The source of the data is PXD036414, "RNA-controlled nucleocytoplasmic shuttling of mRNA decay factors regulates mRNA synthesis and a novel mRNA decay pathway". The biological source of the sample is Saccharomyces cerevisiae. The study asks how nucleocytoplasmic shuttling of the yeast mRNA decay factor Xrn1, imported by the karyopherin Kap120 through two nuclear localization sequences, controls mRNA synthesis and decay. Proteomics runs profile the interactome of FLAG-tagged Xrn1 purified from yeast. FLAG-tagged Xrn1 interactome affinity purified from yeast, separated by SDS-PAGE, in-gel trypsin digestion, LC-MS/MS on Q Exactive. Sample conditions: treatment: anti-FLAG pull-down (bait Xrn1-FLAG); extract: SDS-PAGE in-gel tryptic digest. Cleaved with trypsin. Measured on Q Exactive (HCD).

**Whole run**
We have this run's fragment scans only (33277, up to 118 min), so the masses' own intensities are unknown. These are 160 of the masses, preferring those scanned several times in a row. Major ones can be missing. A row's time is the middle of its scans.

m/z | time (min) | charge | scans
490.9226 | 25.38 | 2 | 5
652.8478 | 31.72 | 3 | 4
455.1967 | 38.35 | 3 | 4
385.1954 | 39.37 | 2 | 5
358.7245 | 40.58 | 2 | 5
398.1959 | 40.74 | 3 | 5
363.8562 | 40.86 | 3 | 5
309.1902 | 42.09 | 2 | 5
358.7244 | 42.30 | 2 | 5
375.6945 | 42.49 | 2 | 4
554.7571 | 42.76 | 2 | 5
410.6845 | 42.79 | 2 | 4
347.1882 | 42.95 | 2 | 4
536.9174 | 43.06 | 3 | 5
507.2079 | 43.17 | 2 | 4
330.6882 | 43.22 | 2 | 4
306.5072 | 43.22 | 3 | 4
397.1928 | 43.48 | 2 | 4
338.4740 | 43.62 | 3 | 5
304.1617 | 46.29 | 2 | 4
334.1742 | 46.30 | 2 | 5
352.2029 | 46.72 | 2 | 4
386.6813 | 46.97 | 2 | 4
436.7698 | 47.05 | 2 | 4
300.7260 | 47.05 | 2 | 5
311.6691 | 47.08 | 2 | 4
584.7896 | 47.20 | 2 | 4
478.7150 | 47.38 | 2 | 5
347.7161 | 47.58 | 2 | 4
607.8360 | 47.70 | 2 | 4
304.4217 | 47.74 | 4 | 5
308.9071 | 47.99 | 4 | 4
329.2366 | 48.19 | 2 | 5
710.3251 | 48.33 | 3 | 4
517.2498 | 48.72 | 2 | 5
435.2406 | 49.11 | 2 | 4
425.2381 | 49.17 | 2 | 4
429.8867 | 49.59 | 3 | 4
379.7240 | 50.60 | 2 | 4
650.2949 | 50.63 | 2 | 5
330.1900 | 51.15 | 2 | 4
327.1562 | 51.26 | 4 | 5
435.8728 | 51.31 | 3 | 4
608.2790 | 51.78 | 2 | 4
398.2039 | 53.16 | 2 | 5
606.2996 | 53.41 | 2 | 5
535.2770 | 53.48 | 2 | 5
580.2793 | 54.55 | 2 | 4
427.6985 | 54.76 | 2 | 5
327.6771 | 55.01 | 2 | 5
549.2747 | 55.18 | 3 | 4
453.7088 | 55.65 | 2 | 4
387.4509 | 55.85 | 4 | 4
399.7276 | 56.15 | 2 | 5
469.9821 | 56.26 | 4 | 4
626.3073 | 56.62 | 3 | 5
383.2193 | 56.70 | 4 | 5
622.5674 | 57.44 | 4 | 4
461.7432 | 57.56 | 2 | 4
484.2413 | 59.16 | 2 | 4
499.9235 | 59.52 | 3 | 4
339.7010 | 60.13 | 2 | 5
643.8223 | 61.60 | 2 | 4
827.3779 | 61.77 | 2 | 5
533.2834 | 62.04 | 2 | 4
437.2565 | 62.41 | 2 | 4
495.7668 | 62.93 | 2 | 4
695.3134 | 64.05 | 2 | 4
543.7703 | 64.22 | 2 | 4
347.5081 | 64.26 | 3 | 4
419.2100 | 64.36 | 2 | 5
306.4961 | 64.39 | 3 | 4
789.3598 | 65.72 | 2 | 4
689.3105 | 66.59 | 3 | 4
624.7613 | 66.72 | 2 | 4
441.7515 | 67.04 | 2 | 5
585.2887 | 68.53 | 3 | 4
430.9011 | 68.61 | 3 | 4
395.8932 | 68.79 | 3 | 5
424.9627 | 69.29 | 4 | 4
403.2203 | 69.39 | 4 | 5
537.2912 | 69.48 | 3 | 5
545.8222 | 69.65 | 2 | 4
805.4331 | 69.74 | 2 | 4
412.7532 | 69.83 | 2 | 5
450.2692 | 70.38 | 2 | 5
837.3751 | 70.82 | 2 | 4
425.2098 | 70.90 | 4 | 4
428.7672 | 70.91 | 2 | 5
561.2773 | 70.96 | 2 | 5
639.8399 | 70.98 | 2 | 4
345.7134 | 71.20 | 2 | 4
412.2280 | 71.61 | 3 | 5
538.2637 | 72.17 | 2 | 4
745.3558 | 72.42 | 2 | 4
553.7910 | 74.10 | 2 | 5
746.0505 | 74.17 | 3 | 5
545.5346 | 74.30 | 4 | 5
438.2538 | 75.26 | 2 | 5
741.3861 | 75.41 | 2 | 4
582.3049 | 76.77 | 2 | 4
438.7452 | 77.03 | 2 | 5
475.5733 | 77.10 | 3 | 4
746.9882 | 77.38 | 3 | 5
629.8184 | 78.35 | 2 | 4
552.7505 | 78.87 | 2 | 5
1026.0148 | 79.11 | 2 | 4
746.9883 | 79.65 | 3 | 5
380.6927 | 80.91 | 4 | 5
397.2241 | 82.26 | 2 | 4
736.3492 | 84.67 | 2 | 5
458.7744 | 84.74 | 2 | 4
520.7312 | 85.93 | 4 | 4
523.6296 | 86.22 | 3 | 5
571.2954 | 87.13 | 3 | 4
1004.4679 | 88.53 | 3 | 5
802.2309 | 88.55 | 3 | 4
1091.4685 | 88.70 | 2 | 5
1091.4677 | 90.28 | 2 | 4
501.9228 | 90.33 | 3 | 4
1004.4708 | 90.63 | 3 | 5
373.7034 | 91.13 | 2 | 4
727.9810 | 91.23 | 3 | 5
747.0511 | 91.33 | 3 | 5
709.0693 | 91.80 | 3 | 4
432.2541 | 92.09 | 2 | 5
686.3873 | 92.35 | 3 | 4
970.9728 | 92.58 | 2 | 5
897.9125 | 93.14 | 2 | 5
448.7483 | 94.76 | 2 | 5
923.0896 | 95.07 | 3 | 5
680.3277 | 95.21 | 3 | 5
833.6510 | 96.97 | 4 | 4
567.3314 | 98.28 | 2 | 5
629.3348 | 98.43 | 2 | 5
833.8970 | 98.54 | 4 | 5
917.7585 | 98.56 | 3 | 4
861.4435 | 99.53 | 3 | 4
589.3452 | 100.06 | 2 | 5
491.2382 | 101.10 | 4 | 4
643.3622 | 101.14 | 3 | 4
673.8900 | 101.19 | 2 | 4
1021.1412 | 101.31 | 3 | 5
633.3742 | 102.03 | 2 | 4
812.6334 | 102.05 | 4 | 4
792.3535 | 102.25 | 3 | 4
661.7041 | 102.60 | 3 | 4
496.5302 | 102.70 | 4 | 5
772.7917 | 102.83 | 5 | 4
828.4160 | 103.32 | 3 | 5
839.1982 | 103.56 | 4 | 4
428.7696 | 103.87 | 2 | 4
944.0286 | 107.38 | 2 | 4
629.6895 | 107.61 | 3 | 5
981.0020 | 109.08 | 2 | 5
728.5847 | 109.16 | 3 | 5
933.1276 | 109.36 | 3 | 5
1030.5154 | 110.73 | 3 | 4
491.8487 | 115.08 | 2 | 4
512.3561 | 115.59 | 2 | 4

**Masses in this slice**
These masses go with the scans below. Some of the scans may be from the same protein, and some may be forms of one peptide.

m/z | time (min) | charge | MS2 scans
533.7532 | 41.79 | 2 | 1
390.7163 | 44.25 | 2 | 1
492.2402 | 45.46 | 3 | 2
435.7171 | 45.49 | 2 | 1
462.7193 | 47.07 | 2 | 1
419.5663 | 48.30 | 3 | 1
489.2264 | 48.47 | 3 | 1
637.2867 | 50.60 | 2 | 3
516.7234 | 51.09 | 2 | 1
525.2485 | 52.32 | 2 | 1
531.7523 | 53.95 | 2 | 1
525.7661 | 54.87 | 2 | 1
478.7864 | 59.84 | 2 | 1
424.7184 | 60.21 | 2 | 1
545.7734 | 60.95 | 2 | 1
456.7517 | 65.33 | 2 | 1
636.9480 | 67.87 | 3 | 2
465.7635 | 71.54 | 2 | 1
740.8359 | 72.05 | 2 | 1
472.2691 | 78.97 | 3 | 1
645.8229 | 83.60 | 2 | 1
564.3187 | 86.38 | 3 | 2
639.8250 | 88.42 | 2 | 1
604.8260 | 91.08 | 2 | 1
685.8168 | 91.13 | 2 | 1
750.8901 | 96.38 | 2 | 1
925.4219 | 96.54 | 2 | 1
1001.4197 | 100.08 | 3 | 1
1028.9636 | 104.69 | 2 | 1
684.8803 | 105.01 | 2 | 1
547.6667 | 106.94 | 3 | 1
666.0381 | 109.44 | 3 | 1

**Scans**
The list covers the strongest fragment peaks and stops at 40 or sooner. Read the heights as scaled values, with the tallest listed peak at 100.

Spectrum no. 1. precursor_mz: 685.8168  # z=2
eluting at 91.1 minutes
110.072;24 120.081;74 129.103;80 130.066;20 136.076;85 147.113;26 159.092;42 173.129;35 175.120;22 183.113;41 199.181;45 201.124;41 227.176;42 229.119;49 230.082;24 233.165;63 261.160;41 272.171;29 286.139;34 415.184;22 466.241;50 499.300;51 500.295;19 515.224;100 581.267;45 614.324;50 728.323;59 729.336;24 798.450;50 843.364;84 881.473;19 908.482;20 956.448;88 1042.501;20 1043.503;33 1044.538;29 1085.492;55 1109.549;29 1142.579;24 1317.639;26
Possible identities:
* ADVELDFN(deam)GFSR (99%)
Source protein: Serine/arginine (SR)-type shuttling mRNA binding protein GBP2 (GBP2, P25555)
Peak annotations: {"120.081": "immonium F", "175.120": "y1+", "286.139": "b3+", "415.184": "b4+", "466.241": "y4+", "581.267": "y5+", "728.323": "y6+", "843.364": "y7+", "956.448": "y8+", "1085.492": "y9+"}

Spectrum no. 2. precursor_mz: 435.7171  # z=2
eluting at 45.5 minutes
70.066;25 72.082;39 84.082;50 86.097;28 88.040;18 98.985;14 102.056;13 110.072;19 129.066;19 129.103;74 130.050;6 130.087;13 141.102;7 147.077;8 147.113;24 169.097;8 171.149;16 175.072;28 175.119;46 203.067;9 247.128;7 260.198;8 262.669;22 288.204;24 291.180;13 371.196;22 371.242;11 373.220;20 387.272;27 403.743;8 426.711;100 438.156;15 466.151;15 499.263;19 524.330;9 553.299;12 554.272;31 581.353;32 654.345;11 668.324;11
Possible identities:
* EC(cam)GHVLR (99%)
Source protein: Serine/arginine (SR)-type shuttling mRNA binding protein GBP2 (GBP2, P25555)
Peak annotations: {"72.082": "immonium V", "86.097": "immonium L/I", "102.056": "a1+", "110.072": "immonium H", "175.119": "y1+", "262.669": "y4++", "288.204": "y2+", "291.180": "y5++", "371.196": "y6++", "387.272": "y3+", "426.711": "parent-H2O++", "466.151": "b4-H2O+", "524.330": "y4+", "581.353": "y5+"}

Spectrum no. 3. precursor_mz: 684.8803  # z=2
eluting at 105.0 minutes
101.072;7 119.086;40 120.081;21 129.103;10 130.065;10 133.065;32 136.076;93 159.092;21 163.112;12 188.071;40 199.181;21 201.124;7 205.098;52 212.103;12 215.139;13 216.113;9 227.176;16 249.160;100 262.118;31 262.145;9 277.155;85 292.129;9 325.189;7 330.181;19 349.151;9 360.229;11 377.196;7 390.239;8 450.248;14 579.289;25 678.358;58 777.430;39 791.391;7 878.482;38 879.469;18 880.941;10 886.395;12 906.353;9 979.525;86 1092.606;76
Possible identities:
* YLLTTVVEFAGR (99%)
Source protein: Clustered mitochondria protein 1 (CLU1, Q03690)
Peak annotations: {"120.081": "immonium F", "136.076": "immonium Y", "199.181": "internal LL-CO", "201.124": "internal TV", "215.139": "internal LT", "227.176": "internal LL", "249.160": "a2+", "277.155": "b2+", "390.239": "b3+", "450.248": "y4+", "579.289": "y5+", "678.358": "y6+", "777.430": "y7+", "878.482": "y8+", "979.525": "y9+", "1092.606": "y10+"}

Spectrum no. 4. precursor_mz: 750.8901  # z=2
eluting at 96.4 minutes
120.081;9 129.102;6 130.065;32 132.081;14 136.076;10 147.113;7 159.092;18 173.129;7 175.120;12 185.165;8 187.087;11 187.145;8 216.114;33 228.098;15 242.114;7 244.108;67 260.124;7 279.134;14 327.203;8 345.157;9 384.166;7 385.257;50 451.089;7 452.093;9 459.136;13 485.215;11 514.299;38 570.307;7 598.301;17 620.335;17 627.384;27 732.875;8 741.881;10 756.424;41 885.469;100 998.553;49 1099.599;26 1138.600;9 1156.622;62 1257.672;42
Possible identities:
* GWTGTIEEIEPLR (99%)
Source protein: DNA topoisomerase 2 (TOP2, P06786)
Peak annotations: {"159.092": "immonium W", "175.120": "y1+", "216.114": "a2+", "242.114": "internal TGT-H2O", "244.108": "b2+", "260.124": "internal TGT", "345.157": "b3+", "384.166": "b4-H2O+", "385.257": "y3+", "485.215": "b5-H2O+", "514.299": "y4+", "570.307": "y10-NH3++", "598.301": "b6-H2O+", "620.335": "y11-H2O++", "627.384": "y5+", "741.881": "parent-H2O++", "756.424": "y6+", "885.469": "y7+", "998.553": "y8+", "1099.599": "y9+", "1156.622": "y10+", "1257.672": "y11+"}

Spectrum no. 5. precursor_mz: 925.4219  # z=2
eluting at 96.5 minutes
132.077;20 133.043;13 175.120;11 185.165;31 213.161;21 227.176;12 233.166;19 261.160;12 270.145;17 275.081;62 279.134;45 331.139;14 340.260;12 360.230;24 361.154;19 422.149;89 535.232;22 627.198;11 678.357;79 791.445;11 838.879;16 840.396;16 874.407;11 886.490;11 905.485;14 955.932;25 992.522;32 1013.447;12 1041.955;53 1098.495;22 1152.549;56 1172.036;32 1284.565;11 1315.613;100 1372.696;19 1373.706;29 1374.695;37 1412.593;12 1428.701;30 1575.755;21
Possible identities:
* NC(cam)FIYC(cam)SNLPFSTAR (99%)
Source protein: Serine/arginine (SR)-type shuttling mRNA binding protein GBP2 (GBP2, P25555)
Peak annotations: {"133.043": "immonium C(cam)", "175.120": "y1+", "233.166": "internal FI-CO", "261.160": "internal FI", "275.081": "b2+", "422.149": "b3+", "535.232": "b4+", "678.357": "y6+", "791.445": "y7+", "905.485": "y8+", "992.522": "y9+", "1152.549": "y10+", "1315.613": "y11+", "1428.701": "y12+", "1575.755": "y13+"}

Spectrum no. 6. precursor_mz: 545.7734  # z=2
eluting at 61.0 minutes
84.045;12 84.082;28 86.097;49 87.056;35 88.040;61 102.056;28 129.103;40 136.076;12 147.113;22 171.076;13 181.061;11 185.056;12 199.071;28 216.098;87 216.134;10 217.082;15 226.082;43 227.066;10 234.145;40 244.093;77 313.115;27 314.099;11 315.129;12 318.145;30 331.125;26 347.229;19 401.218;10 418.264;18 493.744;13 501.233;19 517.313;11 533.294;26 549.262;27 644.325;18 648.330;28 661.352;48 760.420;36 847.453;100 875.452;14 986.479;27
Possible identities:
* NESVQDAISK (99%)
Source protein: Serine/arginine (SR)-type shuttling mRNA binding protein GBP2 (GBP2, P25555)
Peak annotations: {"84.045": "immonium E-H2O", "84.082": "immonium K-NH3", "86.097": "immonium L/I", "87.056": "a1+", "88.040": "immonium D", "102.056": "immonium E", "129.103": "y1-H2O+", "147.113": "y1+", "199.071": "internal ES-H2O", "216.098": "a2+", "216.134": "y2-H2O+", "217.082": "internal ES", "226.082": "b2-H2O+", "227.066": "b2-NH3+", "234.145": "y2+", "244.093": "b2+", "313.115": "b3-H2O+", "314.099": "b3-NH3+", "315.129": "internal QDA", "331.125": "b3+", "347.229": "y3+", "418.264": "y4+", "533.294": "y5+", "644.325": "y6-NH3+", "661.352": "y6+", "760.420": "y7+", "847.453": "y8+"}

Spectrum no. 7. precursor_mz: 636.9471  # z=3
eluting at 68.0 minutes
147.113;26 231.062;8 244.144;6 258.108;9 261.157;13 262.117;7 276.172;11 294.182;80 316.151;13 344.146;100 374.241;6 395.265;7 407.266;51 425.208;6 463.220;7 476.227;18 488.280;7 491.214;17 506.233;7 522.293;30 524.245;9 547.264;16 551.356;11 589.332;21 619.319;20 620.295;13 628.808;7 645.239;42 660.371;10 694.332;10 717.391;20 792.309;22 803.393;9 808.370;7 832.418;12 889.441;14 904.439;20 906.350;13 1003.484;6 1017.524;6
Possible identities: not identified

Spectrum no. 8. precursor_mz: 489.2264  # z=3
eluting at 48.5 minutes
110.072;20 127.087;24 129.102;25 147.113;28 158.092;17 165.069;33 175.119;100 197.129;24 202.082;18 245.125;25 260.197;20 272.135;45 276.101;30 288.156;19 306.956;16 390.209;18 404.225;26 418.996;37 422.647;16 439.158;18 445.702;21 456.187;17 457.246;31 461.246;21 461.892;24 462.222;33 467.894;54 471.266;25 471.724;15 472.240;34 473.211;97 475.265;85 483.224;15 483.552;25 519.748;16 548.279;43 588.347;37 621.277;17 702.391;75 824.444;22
Possible identities:
* (pyro)-QLGM(ox)NHTHSAQSR (99%)
Source protein: Clustered mitochondria protein 1 (CLU1, Q03690)
Peak annotations: {"110.072": "immonium H", "158.092": "y1-NH3+", "175.119": "y1+", "197.129": "a2+", "245.125": "y2-NH3+", "390.209": "y3+", "461.246": "y4+", "462.222": "y8++", "467.894": "parent-CH4SO+++", "483.224": "parent-H2O+++", "483.552": "parent-NH3+++", "548.279": "y5+", "621.277": "y11++"}
Probable second peptide in the scan: M(ox)QNIAQTR (2+), giving b2+ 276.101, y3+ 404.225, y4+ 475.265, y5+ 588.347, y6+ 702.391

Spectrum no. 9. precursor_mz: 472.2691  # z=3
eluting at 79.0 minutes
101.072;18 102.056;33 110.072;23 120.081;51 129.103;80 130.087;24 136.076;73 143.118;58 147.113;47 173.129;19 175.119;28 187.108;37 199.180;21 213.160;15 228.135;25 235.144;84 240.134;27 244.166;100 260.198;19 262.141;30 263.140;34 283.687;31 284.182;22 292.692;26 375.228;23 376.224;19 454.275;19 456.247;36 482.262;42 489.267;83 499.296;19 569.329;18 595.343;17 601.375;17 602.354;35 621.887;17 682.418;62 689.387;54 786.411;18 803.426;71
Possible identities:
* QKELINSLNLDK (99%)
Source protein: RNA cytidine acetyltransferase (KRE33, P53914)
Peak annotations: {"101.072": "a1+", "102.056": "immonium E", "129.103": "y1-H2O+", "130.087": "y1-NH3+", "147.113": "y1+", "240.134": "b2-NH3+", "262.141": "y2+", "375.228": "y3+", "456.247": "internal LNLD", "482.262": "b4-NH3+", "489.267": "y4+", "499.296": "b4+", "595.343": "b5-NH3+", "602.354": "y5+", "689.387": "y6+", "786.411": "y7-NH3+", "803.426": "y7+"}

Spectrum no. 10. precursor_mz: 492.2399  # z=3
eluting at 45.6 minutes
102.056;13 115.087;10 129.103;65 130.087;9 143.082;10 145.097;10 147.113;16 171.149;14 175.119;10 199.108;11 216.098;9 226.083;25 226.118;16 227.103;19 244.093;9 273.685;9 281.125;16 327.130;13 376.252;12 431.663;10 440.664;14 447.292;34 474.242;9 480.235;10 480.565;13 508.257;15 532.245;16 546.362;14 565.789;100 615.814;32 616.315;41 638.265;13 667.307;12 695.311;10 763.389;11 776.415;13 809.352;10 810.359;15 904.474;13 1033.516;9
Possible identities:
* ENTPEQDDVATKK (99%)
Source protein: DNA topoisomerase 2 (TOP2, P06786)
Peak annotations: {"102.056": "a1+", "129.103": "y1-H2O+", "130.087": "y1-NH3+", "147.113": "y1+", "199.108": "internal TP", "216.098": "a2+", "226.083": "b2-H2O+", "227.103": "internal PE", "244.093": "b2+", "273.685": "y5++", "327.130": "b3-H2O+", "376.252": "y3+", "447.292": "y4+", "508.257": "y9-H2O++", "546.362": "y5+", "565.789": "y10++", "616.315": "y11++", "776.415": "y7+", "904.474": "y8+", "1033.516": "y9+"}

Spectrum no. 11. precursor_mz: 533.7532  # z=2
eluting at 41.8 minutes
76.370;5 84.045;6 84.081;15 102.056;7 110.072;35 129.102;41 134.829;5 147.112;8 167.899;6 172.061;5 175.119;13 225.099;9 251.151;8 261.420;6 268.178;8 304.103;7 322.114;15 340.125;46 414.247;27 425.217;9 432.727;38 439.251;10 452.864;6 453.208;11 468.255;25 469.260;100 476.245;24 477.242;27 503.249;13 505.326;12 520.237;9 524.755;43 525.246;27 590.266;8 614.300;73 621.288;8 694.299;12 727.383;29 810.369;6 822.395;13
Possible identities:
* DSHLHSQSR (99%)
Source protein: RNA cytidine acetyltransferase (KRE33, P53914)
Peak annotations: {"84.045": "immonium Q-NH3", "110.072": "immonium H", "175.119": "y1+", "225.099": "internal SH", "251.151": "internal HL", "322.114": "b3-H2O+", "340.125": "b3+", "425.217": "a4+", "432.727": "y7++", "453.208": "b4+", "476.245": "y8++", "477.242": "y4+", "524.755": "parent-H2O++", "525.246": "parent-NH3++", "590.266": "b5+", "614.300": "y5+", "727.383": "y6+"}

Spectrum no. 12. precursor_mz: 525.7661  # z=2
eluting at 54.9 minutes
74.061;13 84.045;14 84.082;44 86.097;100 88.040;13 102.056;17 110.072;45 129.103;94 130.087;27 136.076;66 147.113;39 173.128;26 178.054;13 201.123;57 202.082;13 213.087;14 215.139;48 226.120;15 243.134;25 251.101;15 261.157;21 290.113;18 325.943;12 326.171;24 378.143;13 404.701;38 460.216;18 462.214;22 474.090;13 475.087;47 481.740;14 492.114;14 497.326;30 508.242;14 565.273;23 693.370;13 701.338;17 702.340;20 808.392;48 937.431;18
Possible identities:
* LEDKNFER (95%)
Source protein: DNA topoisomerase 2 (TOP2, P06786)
Peak annotations: {"84.045": "immonium E-H2O", "84.082": "immonium K-NH3", "86.097": "immonium L/I", "88.040": "immonium D", "102.056": "immonium E", "215.139": "a2+", "243.134": "b2+", "404.701": "y6++", "460.216": "y7-H2O++", "565.273": "y4+", "693.370": "y5+", "808.392": "y6+", "937.431": "y7+"}

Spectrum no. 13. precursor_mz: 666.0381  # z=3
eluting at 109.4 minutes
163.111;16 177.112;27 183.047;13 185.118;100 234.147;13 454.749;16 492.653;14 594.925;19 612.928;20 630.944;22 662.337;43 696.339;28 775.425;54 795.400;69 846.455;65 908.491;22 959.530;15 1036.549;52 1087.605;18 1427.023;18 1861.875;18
Possible identities:
* IPDPLC(cam)VIQIALEGEISK at M+1 (90%)
Source protein: RNA cytidine acetyltransferase (KRE33, P53914)
Peak annotations: {"234.147": "y2+", "662.337": "y6+", "696.339": "b6+", "775.425": "y7+", "795.400": "b7+", "846.455": "y8+", "908.491": "b8+", "959.530": "y9+", "1036.549": "b9+", "1087.605": "y10+"}

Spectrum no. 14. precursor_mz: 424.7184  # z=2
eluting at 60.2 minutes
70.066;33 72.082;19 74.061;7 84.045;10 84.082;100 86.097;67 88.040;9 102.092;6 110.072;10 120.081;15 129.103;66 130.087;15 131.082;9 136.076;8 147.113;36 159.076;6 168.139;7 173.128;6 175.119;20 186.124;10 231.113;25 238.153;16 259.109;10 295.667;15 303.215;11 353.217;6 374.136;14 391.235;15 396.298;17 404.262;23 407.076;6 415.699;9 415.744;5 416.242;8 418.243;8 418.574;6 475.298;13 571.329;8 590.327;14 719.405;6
Possible identities:
* (pyro)-QFDATKR (99%)
Source protein: Serine/arginine (SR)-type shuttling mRNA binding protein GBP2 (GBP2, P25555)
Peak annotations: {"74.061": "immonium T", "84.045": "a1+", "84.082": "immonium K-NH3", "88.040": "immonium D", "120.081": "immonium F", "175.119": "y1+", "231.113": "a2+", "238.153": "y4++", "259.109": "b2+", "295.667": "y5++", "303.215": "y2+", "374.136": "b3+", "404.262": "y3+", "475.298": "y4+", "590.327": "y5+"}

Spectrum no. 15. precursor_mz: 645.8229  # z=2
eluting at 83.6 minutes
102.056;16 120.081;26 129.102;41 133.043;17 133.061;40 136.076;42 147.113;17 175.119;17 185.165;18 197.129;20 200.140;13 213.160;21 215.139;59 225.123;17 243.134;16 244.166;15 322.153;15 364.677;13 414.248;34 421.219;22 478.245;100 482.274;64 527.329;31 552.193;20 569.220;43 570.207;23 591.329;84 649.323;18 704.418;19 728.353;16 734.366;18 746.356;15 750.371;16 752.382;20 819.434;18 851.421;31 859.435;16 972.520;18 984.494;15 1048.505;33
Possible identities:
* ELDNDILGVM(ox)R (99%)
Source protein: DNA topoisomerase 2 (TOP2, P06786)
Peak annotations: {"102.056": "a1+", "175.119": "y1+", "215.139": "a2+", "225.123": "b2-H2O+", "243.134": "b2+", "322.153": "y2+", "414.248": "y4-CH4SO+", "421.219": "y3+", "478.245": "y4+", "527.329": "y5-CH4SO+", "569.220": "b5-H2O+", "570.207": "b5-NH3+", "591.329": "y5+", "704.418": "y6+", "819.434": "y7+", "1048.505": "y9+"}

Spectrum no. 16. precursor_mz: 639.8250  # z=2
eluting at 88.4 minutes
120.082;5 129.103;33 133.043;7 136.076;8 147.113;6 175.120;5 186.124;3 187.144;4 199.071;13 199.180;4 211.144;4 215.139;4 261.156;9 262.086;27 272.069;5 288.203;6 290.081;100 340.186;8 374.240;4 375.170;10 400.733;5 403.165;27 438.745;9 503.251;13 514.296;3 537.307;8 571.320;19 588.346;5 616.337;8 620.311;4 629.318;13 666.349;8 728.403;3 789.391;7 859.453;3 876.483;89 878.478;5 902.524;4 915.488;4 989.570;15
Possible identities:
* C(cam)EIPLEYINK (99%)
Source protein: DNA topoisomerase 2 (TOP2, P06786)
Peak annotations: {"129.103": "y1-H2O+", "133.043": "a1+", "136.076": "immonium Y", "147.113": "y1+", "211.144": "internal IP", "261.156": "y2+", "262.086": "a2+", "272.069": "b2-H2O+", "290.081": "b2+", "340.186": "internal EIP", "374.240": "y3+", "375.170": "a3+", "403.165": "b3+", "438.745": "y7++", "503.251": "internal PLEY", "537.307": "y4+", "616.337": "internal PLEYI", "666.349": "y5+", "859.453": "y7-NH3+", "876.483": "y7+", "989.570": "y8+"}

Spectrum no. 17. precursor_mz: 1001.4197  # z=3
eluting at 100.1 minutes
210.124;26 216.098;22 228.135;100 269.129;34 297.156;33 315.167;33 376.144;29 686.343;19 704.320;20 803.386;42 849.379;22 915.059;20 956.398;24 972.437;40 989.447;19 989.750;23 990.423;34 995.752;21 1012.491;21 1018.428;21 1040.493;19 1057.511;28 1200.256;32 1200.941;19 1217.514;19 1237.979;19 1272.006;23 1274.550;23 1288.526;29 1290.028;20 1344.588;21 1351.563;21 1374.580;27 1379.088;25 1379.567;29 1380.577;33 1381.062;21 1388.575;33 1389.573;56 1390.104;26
Possible identities: unknown

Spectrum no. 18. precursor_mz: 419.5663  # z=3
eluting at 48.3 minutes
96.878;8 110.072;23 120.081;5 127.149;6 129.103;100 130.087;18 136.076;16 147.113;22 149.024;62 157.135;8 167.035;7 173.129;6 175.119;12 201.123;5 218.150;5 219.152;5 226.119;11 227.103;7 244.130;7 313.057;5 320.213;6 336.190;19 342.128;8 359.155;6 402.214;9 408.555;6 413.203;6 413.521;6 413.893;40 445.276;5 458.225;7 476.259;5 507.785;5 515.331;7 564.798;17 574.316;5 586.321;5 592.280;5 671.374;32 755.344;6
Possible identities:
* KDDVKPELANK (98%)
Source protein: Clustered mitochondria protein 1 (CLU1, Q03690)
Peak annotations: {"129.103": "y1-H2O+", "130.087": "y1-NH3+", "147.113": "y1+", "226.119": "b2-H2O+", "227.103": "b2-NH3+", "244.130": "b2+", "336.190": "y6++", "342.128": "b3-NH3+", "359.155": "b3+", "413.893": "parent-NH3+++", "445.276": "y4+", "458.225": "b4+", "564.798": "y10++", "574.316": "y5+", "586.321": "b5+", "671.374": "y6+"}

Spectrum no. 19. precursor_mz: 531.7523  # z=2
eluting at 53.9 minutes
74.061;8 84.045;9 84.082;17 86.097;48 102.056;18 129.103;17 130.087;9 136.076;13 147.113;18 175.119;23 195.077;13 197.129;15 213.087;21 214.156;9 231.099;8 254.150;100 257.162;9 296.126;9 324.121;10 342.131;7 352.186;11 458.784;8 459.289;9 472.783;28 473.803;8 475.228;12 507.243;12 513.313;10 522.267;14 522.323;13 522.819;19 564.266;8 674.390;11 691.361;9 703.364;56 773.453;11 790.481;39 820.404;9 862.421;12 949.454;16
Possible identities:
* (ac)-STEPVSASDK (90%)
Source protein: DNA topoisomerase 2 (TOP2, P06786)
Peak annotations: {"74.061": "immonium T", "84.045": "immonium E-H2O", "84.082": "immonium K-NH3", "102.056": "a1+", "129.103": "y1-H2O+", "130.087": "y1-NH3+", "147.113": "y1+", "213.087": "b2-H2O+", "231.099": "b2+", "342.131": "b3-H2O+", "352.186": "y7++", "507.243": "y5+", "703.364": "y7+"}

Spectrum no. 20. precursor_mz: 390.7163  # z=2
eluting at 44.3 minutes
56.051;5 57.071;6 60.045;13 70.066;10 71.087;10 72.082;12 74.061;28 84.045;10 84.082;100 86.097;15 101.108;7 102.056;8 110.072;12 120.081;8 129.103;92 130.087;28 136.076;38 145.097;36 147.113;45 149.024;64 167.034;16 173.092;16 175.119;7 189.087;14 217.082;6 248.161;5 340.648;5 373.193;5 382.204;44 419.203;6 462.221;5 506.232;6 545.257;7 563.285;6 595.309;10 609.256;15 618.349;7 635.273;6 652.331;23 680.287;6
Possible identities:
* KGPSYTK (95%)
Source protein: DNA topoisomerase 2 (TOP2, P06786)
Peak annotations: {"60.045": "immonium S", "70.066": "immonium P", "74.061": "immonium T", "84.082": "immonium K-NH3", "101.108": "a1+", "129.103": "y1-H2O+", "130.087": "y1-NH3+", "136.076": "immonium Y", "147.113": "y1+", "248.161": "y2+", "382.204": "parent-NH3++", "595.309": "y5+", "652.331": "y6+"}

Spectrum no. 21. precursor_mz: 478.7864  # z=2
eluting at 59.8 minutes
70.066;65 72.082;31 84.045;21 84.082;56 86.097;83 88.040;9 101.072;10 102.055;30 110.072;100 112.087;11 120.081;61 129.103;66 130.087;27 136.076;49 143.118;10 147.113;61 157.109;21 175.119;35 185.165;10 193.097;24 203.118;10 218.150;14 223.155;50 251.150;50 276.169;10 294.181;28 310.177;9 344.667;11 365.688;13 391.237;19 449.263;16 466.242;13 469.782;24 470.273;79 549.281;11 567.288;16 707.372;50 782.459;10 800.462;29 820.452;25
Possible identities: unknown

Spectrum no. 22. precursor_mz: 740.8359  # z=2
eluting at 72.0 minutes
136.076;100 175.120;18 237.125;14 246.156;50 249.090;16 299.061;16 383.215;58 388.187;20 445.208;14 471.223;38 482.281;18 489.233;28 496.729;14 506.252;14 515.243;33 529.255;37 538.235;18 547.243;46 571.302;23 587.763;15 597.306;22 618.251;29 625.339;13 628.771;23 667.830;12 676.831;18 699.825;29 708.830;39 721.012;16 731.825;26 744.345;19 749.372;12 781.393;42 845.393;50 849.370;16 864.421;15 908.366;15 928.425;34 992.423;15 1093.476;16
Possible identities:
* (pyro)-QLYTM(ox)TM(ox)DVHAR (99%)
Source protein: RNA cytidine acetyltransferase (KRE33, P53914)
Peak annotations: {"136.076": "immonium Y", "175.120": "y1+", "246.156": "y2+", "249.090": "internal TM(ox)", "383.215": "y3+", "388.187": "b3+", "471.223": "b4-H2O+", "482.281": "y4+", "489.233": "b4+", "515.243": "y9-CH4SO++", "538.235": "y9-H2O++", "547.243": "y9++", "597.306": "y5+", "618.251": "b10++", "628.771": "y10++", "708.830": "parent-CH4SO++", "731.825": "parent-H2O++", "744.345": "y6+", "781.393": "y7-CH4SO+", "845.393": "y7+", "928.425": "y8-CH4SO+", "992.423": "y8+", "1093.476": "y9+"}

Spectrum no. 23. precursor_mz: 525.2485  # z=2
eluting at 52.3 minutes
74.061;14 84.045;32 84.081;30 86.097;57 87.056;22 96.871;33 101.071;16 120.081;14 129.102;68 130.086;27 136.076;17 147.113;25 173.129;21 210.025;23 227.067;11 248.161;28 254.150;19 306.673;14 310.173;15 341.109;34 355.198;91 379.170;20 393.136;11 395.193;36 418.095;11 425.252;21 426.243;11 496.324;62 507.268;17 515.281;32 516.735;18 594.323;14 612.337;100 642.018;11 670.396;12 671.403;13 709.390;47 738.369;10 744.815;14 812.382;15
Possible identities:
* (pyro)-QDNPPPEAAK (99%)
Source protein: Serine/arginine (SR)-type shuttling mRNA binding protein GBP2 (GBP2, P25555)
Peak annotations: {"84.045": "a1+", "84.081": "immonium K-NH3", "87.056": "immonium N", "101.071": "immonium Q", "129.102": "y1-H2O+", "130.086": "y1-NH3+", "147.113": "y1+", "227.067": "b2+", "306.673": "y6++", "341.109": "b3+", "355.198": "y7++", "395.193": "internal PPEA", "515.281": "y5+", "516.735": "parent-NH3++", "594.323": "y6-H2O+", "612.337": "y6+", "709.390": "y7+"}

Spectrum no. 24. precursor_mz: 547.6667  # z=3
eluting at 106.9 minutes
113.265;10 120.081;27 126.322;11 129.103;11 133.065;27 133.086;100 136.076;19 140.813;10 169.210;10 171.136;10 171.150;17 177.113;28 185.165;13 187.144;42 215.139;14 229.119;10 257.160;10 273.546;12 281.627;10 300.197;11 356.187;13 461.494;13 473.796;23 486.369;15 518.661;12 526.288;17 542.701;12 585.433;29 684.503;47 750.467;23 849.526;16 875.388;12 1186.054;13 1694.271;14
Possible identities:
* TIETVEGGGIVVILLK (90%)
Source protein: RNA cytidine acetyltransferase (KRE33, P53914)
Peak annotations: {"129.103": "y1-H2O+", "187.144": "y3++", "215.139": "b2+", "486.369": "y4+", "526.288": "b5-H2O+", "585.433": "y5+", "684.503": "y6+"}

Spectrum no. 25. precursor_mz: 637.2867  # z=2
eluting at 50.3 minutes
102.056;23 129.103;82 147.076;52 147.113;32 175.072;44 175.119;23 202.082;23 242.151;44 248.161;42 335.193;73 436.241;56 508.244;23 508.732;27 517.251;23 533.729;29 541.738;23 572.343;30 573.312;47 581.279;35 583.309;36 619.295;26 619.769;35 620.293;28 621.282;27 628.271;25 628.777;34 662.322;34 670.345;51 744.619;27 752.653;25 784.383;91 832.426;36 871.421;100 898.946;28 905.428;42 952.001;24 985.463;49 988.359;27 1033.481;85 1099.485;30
Possible identities:
* SSNNSNSFTSTK (99%)
Source protein: RNA polymerase II degradation factor 1 (DEF1, P35732)
Peak annotations: {"129.103": "y1-H2O+", "147.076": "a2+", "147.113": "y1+", "175.072": "b2+", "202.082": "internal SN", "248.161": "y2+", "335.193": "y3+", "436.241": "y4+", "541.738": "y10-NH3++", "583.309": "y5+", "628.777": "parent-NH3++", "670.345": "y6+", "784.383": "y7+", "871.421": "y8+", "985.463": "y9+"}

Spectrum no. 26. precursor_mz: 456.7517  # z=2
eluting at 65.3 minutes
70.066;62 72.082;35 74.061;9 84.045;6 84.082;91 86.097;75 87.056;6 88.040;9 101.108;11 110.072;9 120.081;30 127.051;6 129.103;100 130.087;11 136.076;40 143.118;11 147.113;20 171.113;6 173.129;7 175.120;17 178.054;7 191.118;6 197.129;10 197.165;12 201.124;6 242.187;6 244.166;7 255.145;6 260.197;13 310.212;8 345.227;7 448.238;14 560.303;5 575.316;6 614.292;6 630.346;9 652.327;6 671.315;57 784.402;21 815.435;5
Possible identities:
* KIGFYER (98%)
Source protein: DNA topoisomerase 2 (TOP2, P06786)
Peak annotations: {"84.045": "immonium E-H2O", "84.082": "immonium K-NH3", "86.097": "immonium L/I", "101.108": "a1+", "120.081": "immonium F", "136.076": "immonium Y", "175.120": "y1+", "242.187": "b2+", "448.238": "parent-NH3++", "614.292": "y4+", "671.315": "y5+", "784.402": "y6+"}

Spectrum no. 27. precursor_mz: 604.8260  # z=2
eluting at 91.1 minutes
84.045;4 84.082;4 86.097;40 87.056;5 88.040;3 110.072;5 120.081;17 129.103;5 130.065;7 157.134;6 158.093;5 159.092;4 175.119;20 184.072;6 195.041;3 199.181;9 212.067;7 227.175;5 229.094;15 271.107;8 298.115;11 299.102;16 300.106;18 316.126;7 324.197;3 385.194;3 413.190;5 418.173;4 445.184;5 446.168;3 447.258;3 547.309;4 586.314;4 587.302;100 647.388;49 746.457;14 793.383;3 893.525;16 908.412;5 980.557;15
Possible identities:
* NNSFVPVYLR (99%)
Source protein: RNA cytidine acetyltransferase (KRE33, P53914)
Peak annotations: {"86.097": "immonium L/I", "87.056": "a1+", "120.081": "immonium F", "158.093": "y1-NH3+", "175.119": "y1+", "212.067": "b2-NH3+", "229.094": "b2+", "298.115": "b3-H2O+", "299.102": "b3-NH3+", "316.126": "b3+", "324.197": "y5++", "445.184": "b4-H2O+", "446.168": "b4-NH3+", "647.388": "y5+", "746.457": "y6+", "893.525": "y7+", "980.557": "y8+"}

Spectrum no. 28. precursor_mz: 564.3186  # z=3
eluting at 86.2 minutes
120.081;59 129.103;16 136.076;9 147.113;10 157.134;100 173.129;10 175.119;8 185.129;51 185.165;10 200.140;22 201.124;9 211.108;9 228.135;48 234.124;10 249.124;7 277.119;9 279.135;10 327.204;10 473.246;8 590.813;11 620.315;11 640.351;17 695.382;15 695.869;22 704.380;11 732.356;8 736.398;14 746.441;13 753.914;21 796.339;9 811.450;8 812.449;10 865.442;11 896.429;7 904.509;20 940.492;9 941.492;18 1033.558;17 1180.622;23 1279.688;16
Possible identities:
* AIVQVFEGTSGIDVKK (99%)
Source protein: V-type proton ATPase subunit B (VMA2, P16140)
Peak annotations: {"120.081": "immonium F", "129.103": "y1-H2O+", "147.113": "y1+", "157.134": "a2+", "185.129": "b2+", "200.140": "internal VQ-CO", "228.135": "internal VQ", "249.124": "internal FE-CO", "277.119": "internal FE", "327.204": "internal VQV", "590.813": "y11++", "640.351": "y12++", "695.869": "y13-NH3++", "704.380": "y13++", "746.441": "y7+", "753.914": "y14++", "904.509": "y9+", "1033.558": "y10+", "1180.622": "y11+", "1279.688": "y12+"}

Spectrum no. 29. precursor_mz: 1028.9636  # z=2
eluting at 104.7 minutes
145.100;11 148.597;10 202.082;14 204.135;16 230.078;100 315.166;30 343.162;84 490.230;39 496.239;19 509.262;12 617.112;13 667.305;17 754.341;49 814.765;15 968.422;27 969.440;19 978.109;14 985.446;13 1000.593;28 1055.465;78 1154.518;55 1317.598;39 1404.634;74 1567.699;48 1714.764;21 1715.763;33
Possible identities:
* DNIFYSYVSDVSGNYEGK (99%)
Source protein: Clustered mitochondria protein 1 (CLU1, Q03690)
Peak annotations: {"202.082": "a2+", "204.135": "y2+", "230.078": "b2+", "315.166": "a3+", "343.162": "b3+", "490.230": "b4+", "496.239": "y4+", "667.305": "y6+", "754.341": "y7+", "1055.465": "y10+", "1317.598": "y12+", "1404.634": "y13+", "1567.699": "y14+", "1714.764": "y15+", "1715.763": "y15+ 13C"}

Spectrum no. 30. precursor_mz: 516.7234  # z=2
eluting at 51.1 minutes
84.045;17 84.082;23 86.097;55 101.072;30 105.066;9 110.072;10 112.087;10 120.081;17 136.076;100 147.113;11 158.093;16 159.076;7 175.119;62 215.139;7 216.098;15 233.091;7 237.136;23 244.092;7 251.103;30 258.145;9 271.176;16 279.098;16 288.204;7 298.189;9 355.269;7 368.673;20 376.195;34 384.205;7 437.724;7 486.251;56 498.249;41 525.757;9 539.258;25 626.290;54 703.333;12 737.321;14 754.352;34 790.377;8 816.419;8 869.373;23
Possible identities:
* YDQSYGGSR (99%)
Source protein: Serine/arginine (SR)-type shuttling mRNA binding protein GBP2 (GBP2, P25555)
Peak annotations: {"84.045": "immonium Q-NH3", "101.072": "immonium Q", "112.087": "immonium R-NH3", "136.076": "immonium Y", "158.093": "y1-NH3+", "175.119": "y1+", "216.098": "internal QS", "244.092": "internal DQ", "251.103": "a2+", "279.098": "b2+", "368.673": "y7-H2O++", "376.195": "y4+", "539.258": "y5+", "626.290": "y6+", "737.321": "y7-NH3+", "754.352": "y7+", "869.373": "y8+"}

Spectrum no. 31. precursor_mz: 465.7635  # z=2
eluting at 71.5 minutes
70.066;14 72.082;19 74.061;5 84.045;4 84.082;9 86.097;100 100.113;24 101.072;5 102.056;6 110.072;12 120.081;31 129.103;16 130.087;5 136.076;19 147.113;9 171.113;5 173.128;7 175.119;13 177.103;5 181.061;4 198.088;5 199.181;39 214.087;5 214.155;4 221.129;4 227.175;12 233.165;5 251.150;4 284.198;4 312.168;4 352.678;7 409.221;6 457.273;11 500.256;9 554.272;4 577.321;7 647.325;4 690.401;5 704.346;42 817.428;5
Possible identities:
* LLGFTSHR (98%)
Source protein: RNA cytidine acetyltransferase (KRE33, P53914)
Peak annotations: {"74.061": "immonium T", "86.097": "immonium L/I", "110.072": "immonium H", "120.081": "immonium F", "171.113": "internal LG", "175.119": "y1+", "199.181": "a2+", "227.175": "b2+", "284.198": "b3+", "352.678": "y6++", "409.221": "y7++", "500.256": "y4+", "647.325": "y5+", "704.346": "y6+", "817.428": "y7+"}

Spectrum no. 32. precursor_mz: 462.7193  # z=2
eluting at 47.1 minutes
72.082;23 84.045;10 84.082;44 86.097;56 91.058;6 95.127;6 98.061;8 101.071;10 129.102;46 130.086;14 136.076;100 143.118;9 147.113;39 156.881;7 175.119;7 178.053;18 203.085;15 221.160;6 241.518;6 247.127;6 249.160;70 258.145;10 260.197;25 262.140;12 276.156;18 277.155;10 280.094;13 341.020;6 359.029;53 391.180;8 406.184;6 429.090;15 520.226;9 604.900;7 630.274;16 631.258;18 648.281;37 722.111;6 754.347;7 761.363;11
Possible identities:
* YIQEDEK (99%)
Source protein: DNA topoisomerase 2 (TOP2, P06786)
Peak annotations: {"84.045": "immonium E-H2O", "84.082": "immonium K-NH3", "86.097": "immonium L/I", "101.071": "immonium Q", "129.102": "y1-H2O+", "130.086": "y1-NH3+", "136.076": "immonium Y", "147.113": "y1+", "249.160": "a2+", "258.145": "y2-H2O+", "276.156": "y2+", "277.155": "b2+", "391.180": "y3+", "520.226": "y4+", "630.274": "y5-H2O+", "631.258": "y5-NH3+", "648.281": "y5+", "761.363": "y6+"}

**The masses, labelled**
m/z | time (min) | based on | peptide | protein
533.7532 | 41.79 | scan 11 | DSHLHSQSR | KRE33
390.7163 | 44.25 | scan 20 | KGPSYTK | TOP2
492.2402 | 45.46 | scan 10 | ENTPEQDDVATKK | TOP2
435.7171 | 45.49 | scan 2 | EC(cam)GHVLR | GBP2
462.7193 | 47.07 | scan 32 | YIQEDEK | TOP2
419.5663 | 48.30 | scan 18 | KDDVKPELANK | CLU1
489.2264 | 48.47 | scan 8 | (pyro)-QLGM(ox)NHTHSAQSR | CLU1
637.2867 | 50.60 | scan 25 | SSNNSNSFTSTK | DEF1
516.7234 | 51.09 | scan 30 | YDQSYGGSR | GBP2
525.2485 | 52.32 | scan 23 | (pyro)-QDNPPPEAAK | GBP2
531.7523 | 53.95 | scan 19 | (ac)-STEPVSASDK | TOP2
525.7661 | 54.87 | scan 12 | LEDKNFER | TOP2
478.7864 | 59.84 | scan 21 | not assigned | -
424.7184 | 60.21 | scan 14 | (pyro)-QFDATKR | GBP2
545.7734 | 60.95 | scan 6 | NESVQDAISK | GBP2
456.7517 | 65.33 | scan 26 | KIGFYER | TOP2
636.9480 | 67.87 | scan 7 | not assigned | -
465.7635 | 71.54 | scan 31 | LLGFTSHR | KRE33
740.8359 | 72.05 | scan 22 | (pyro)-QLYTM(ox)TM(ox)DVHAR | KRE33
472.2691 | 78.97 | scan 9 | QKELINSLNLDK | KRE33
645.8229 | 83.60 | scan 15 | ELDNDILGVM(ox)R | TOP2
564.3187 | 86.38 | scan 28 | AIVQVFEGTSGIDVKK | VMA2
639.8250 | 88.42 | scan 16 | C(cam)EIPLEYINK | TOP2
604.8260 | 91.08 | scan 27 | NNSFVPVYLR | KRE33
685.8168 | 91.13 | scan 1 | ADVELDFN(deam)GFSR | GBP2
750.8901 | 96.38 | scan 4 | GWTGTIEEIEPLR | TOP2
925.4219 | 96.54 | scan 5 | NC(cam)FIYC(cam)SNLPFSTAR | GBP2
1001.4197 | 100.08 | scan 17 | not assigned | -
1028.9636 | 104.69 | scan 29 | DNIFYSYVSDVSGNYEGK | CLU1
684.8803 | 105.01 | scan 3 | YLLTTVVEFAGR | CLU1
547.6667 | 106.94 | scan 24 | TIETVEGGGIVVILLK | KRE33
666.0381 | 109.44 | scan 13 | IPDPLC(cam)VIQIALEGEISK at M+1 | KRE33

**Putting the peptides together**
- Scans 1, 2, 5, 6, 14, 23 and 30: 7 peptides of Serine/arginine (SR)-type shuttling mRNA binding protein GBP2 (GBP2, P25555). These scans cover residues 59-67, 112-118, 171-180, 195-204, 241-259 and 348-362 of its 427 residues.
- Scans 3, 8, 18 and 29: 4 peptides of Clustered mitochondria protein 1 (CLU1, Q03690). These scans cover residues 426-443, 473-484, 1181-1193 and 1236-1246 of its 1277 residues.
- Scans 4, 10, 12, 15, 16, 19, 20, 26 and 32: 9 peptides of DNA topoisomerase 2 (TOP2, P06786). These scans cover residues 2-11, 190-196, 210-220, 381-390, 805-811, 871-883, 957-963, 1221-1228 and 1312-1324 of its 1428 residues.
- Scans 9, 11, 13, 22, 24, 27 and 31: 7 peptides of RNA cytidine acetyltransferase (KRE33, P53914). These scans cover residues 63-70, 138-153, 160-171, 455-463, 579-596, 739-748 and 983-994 of its 1056 residues.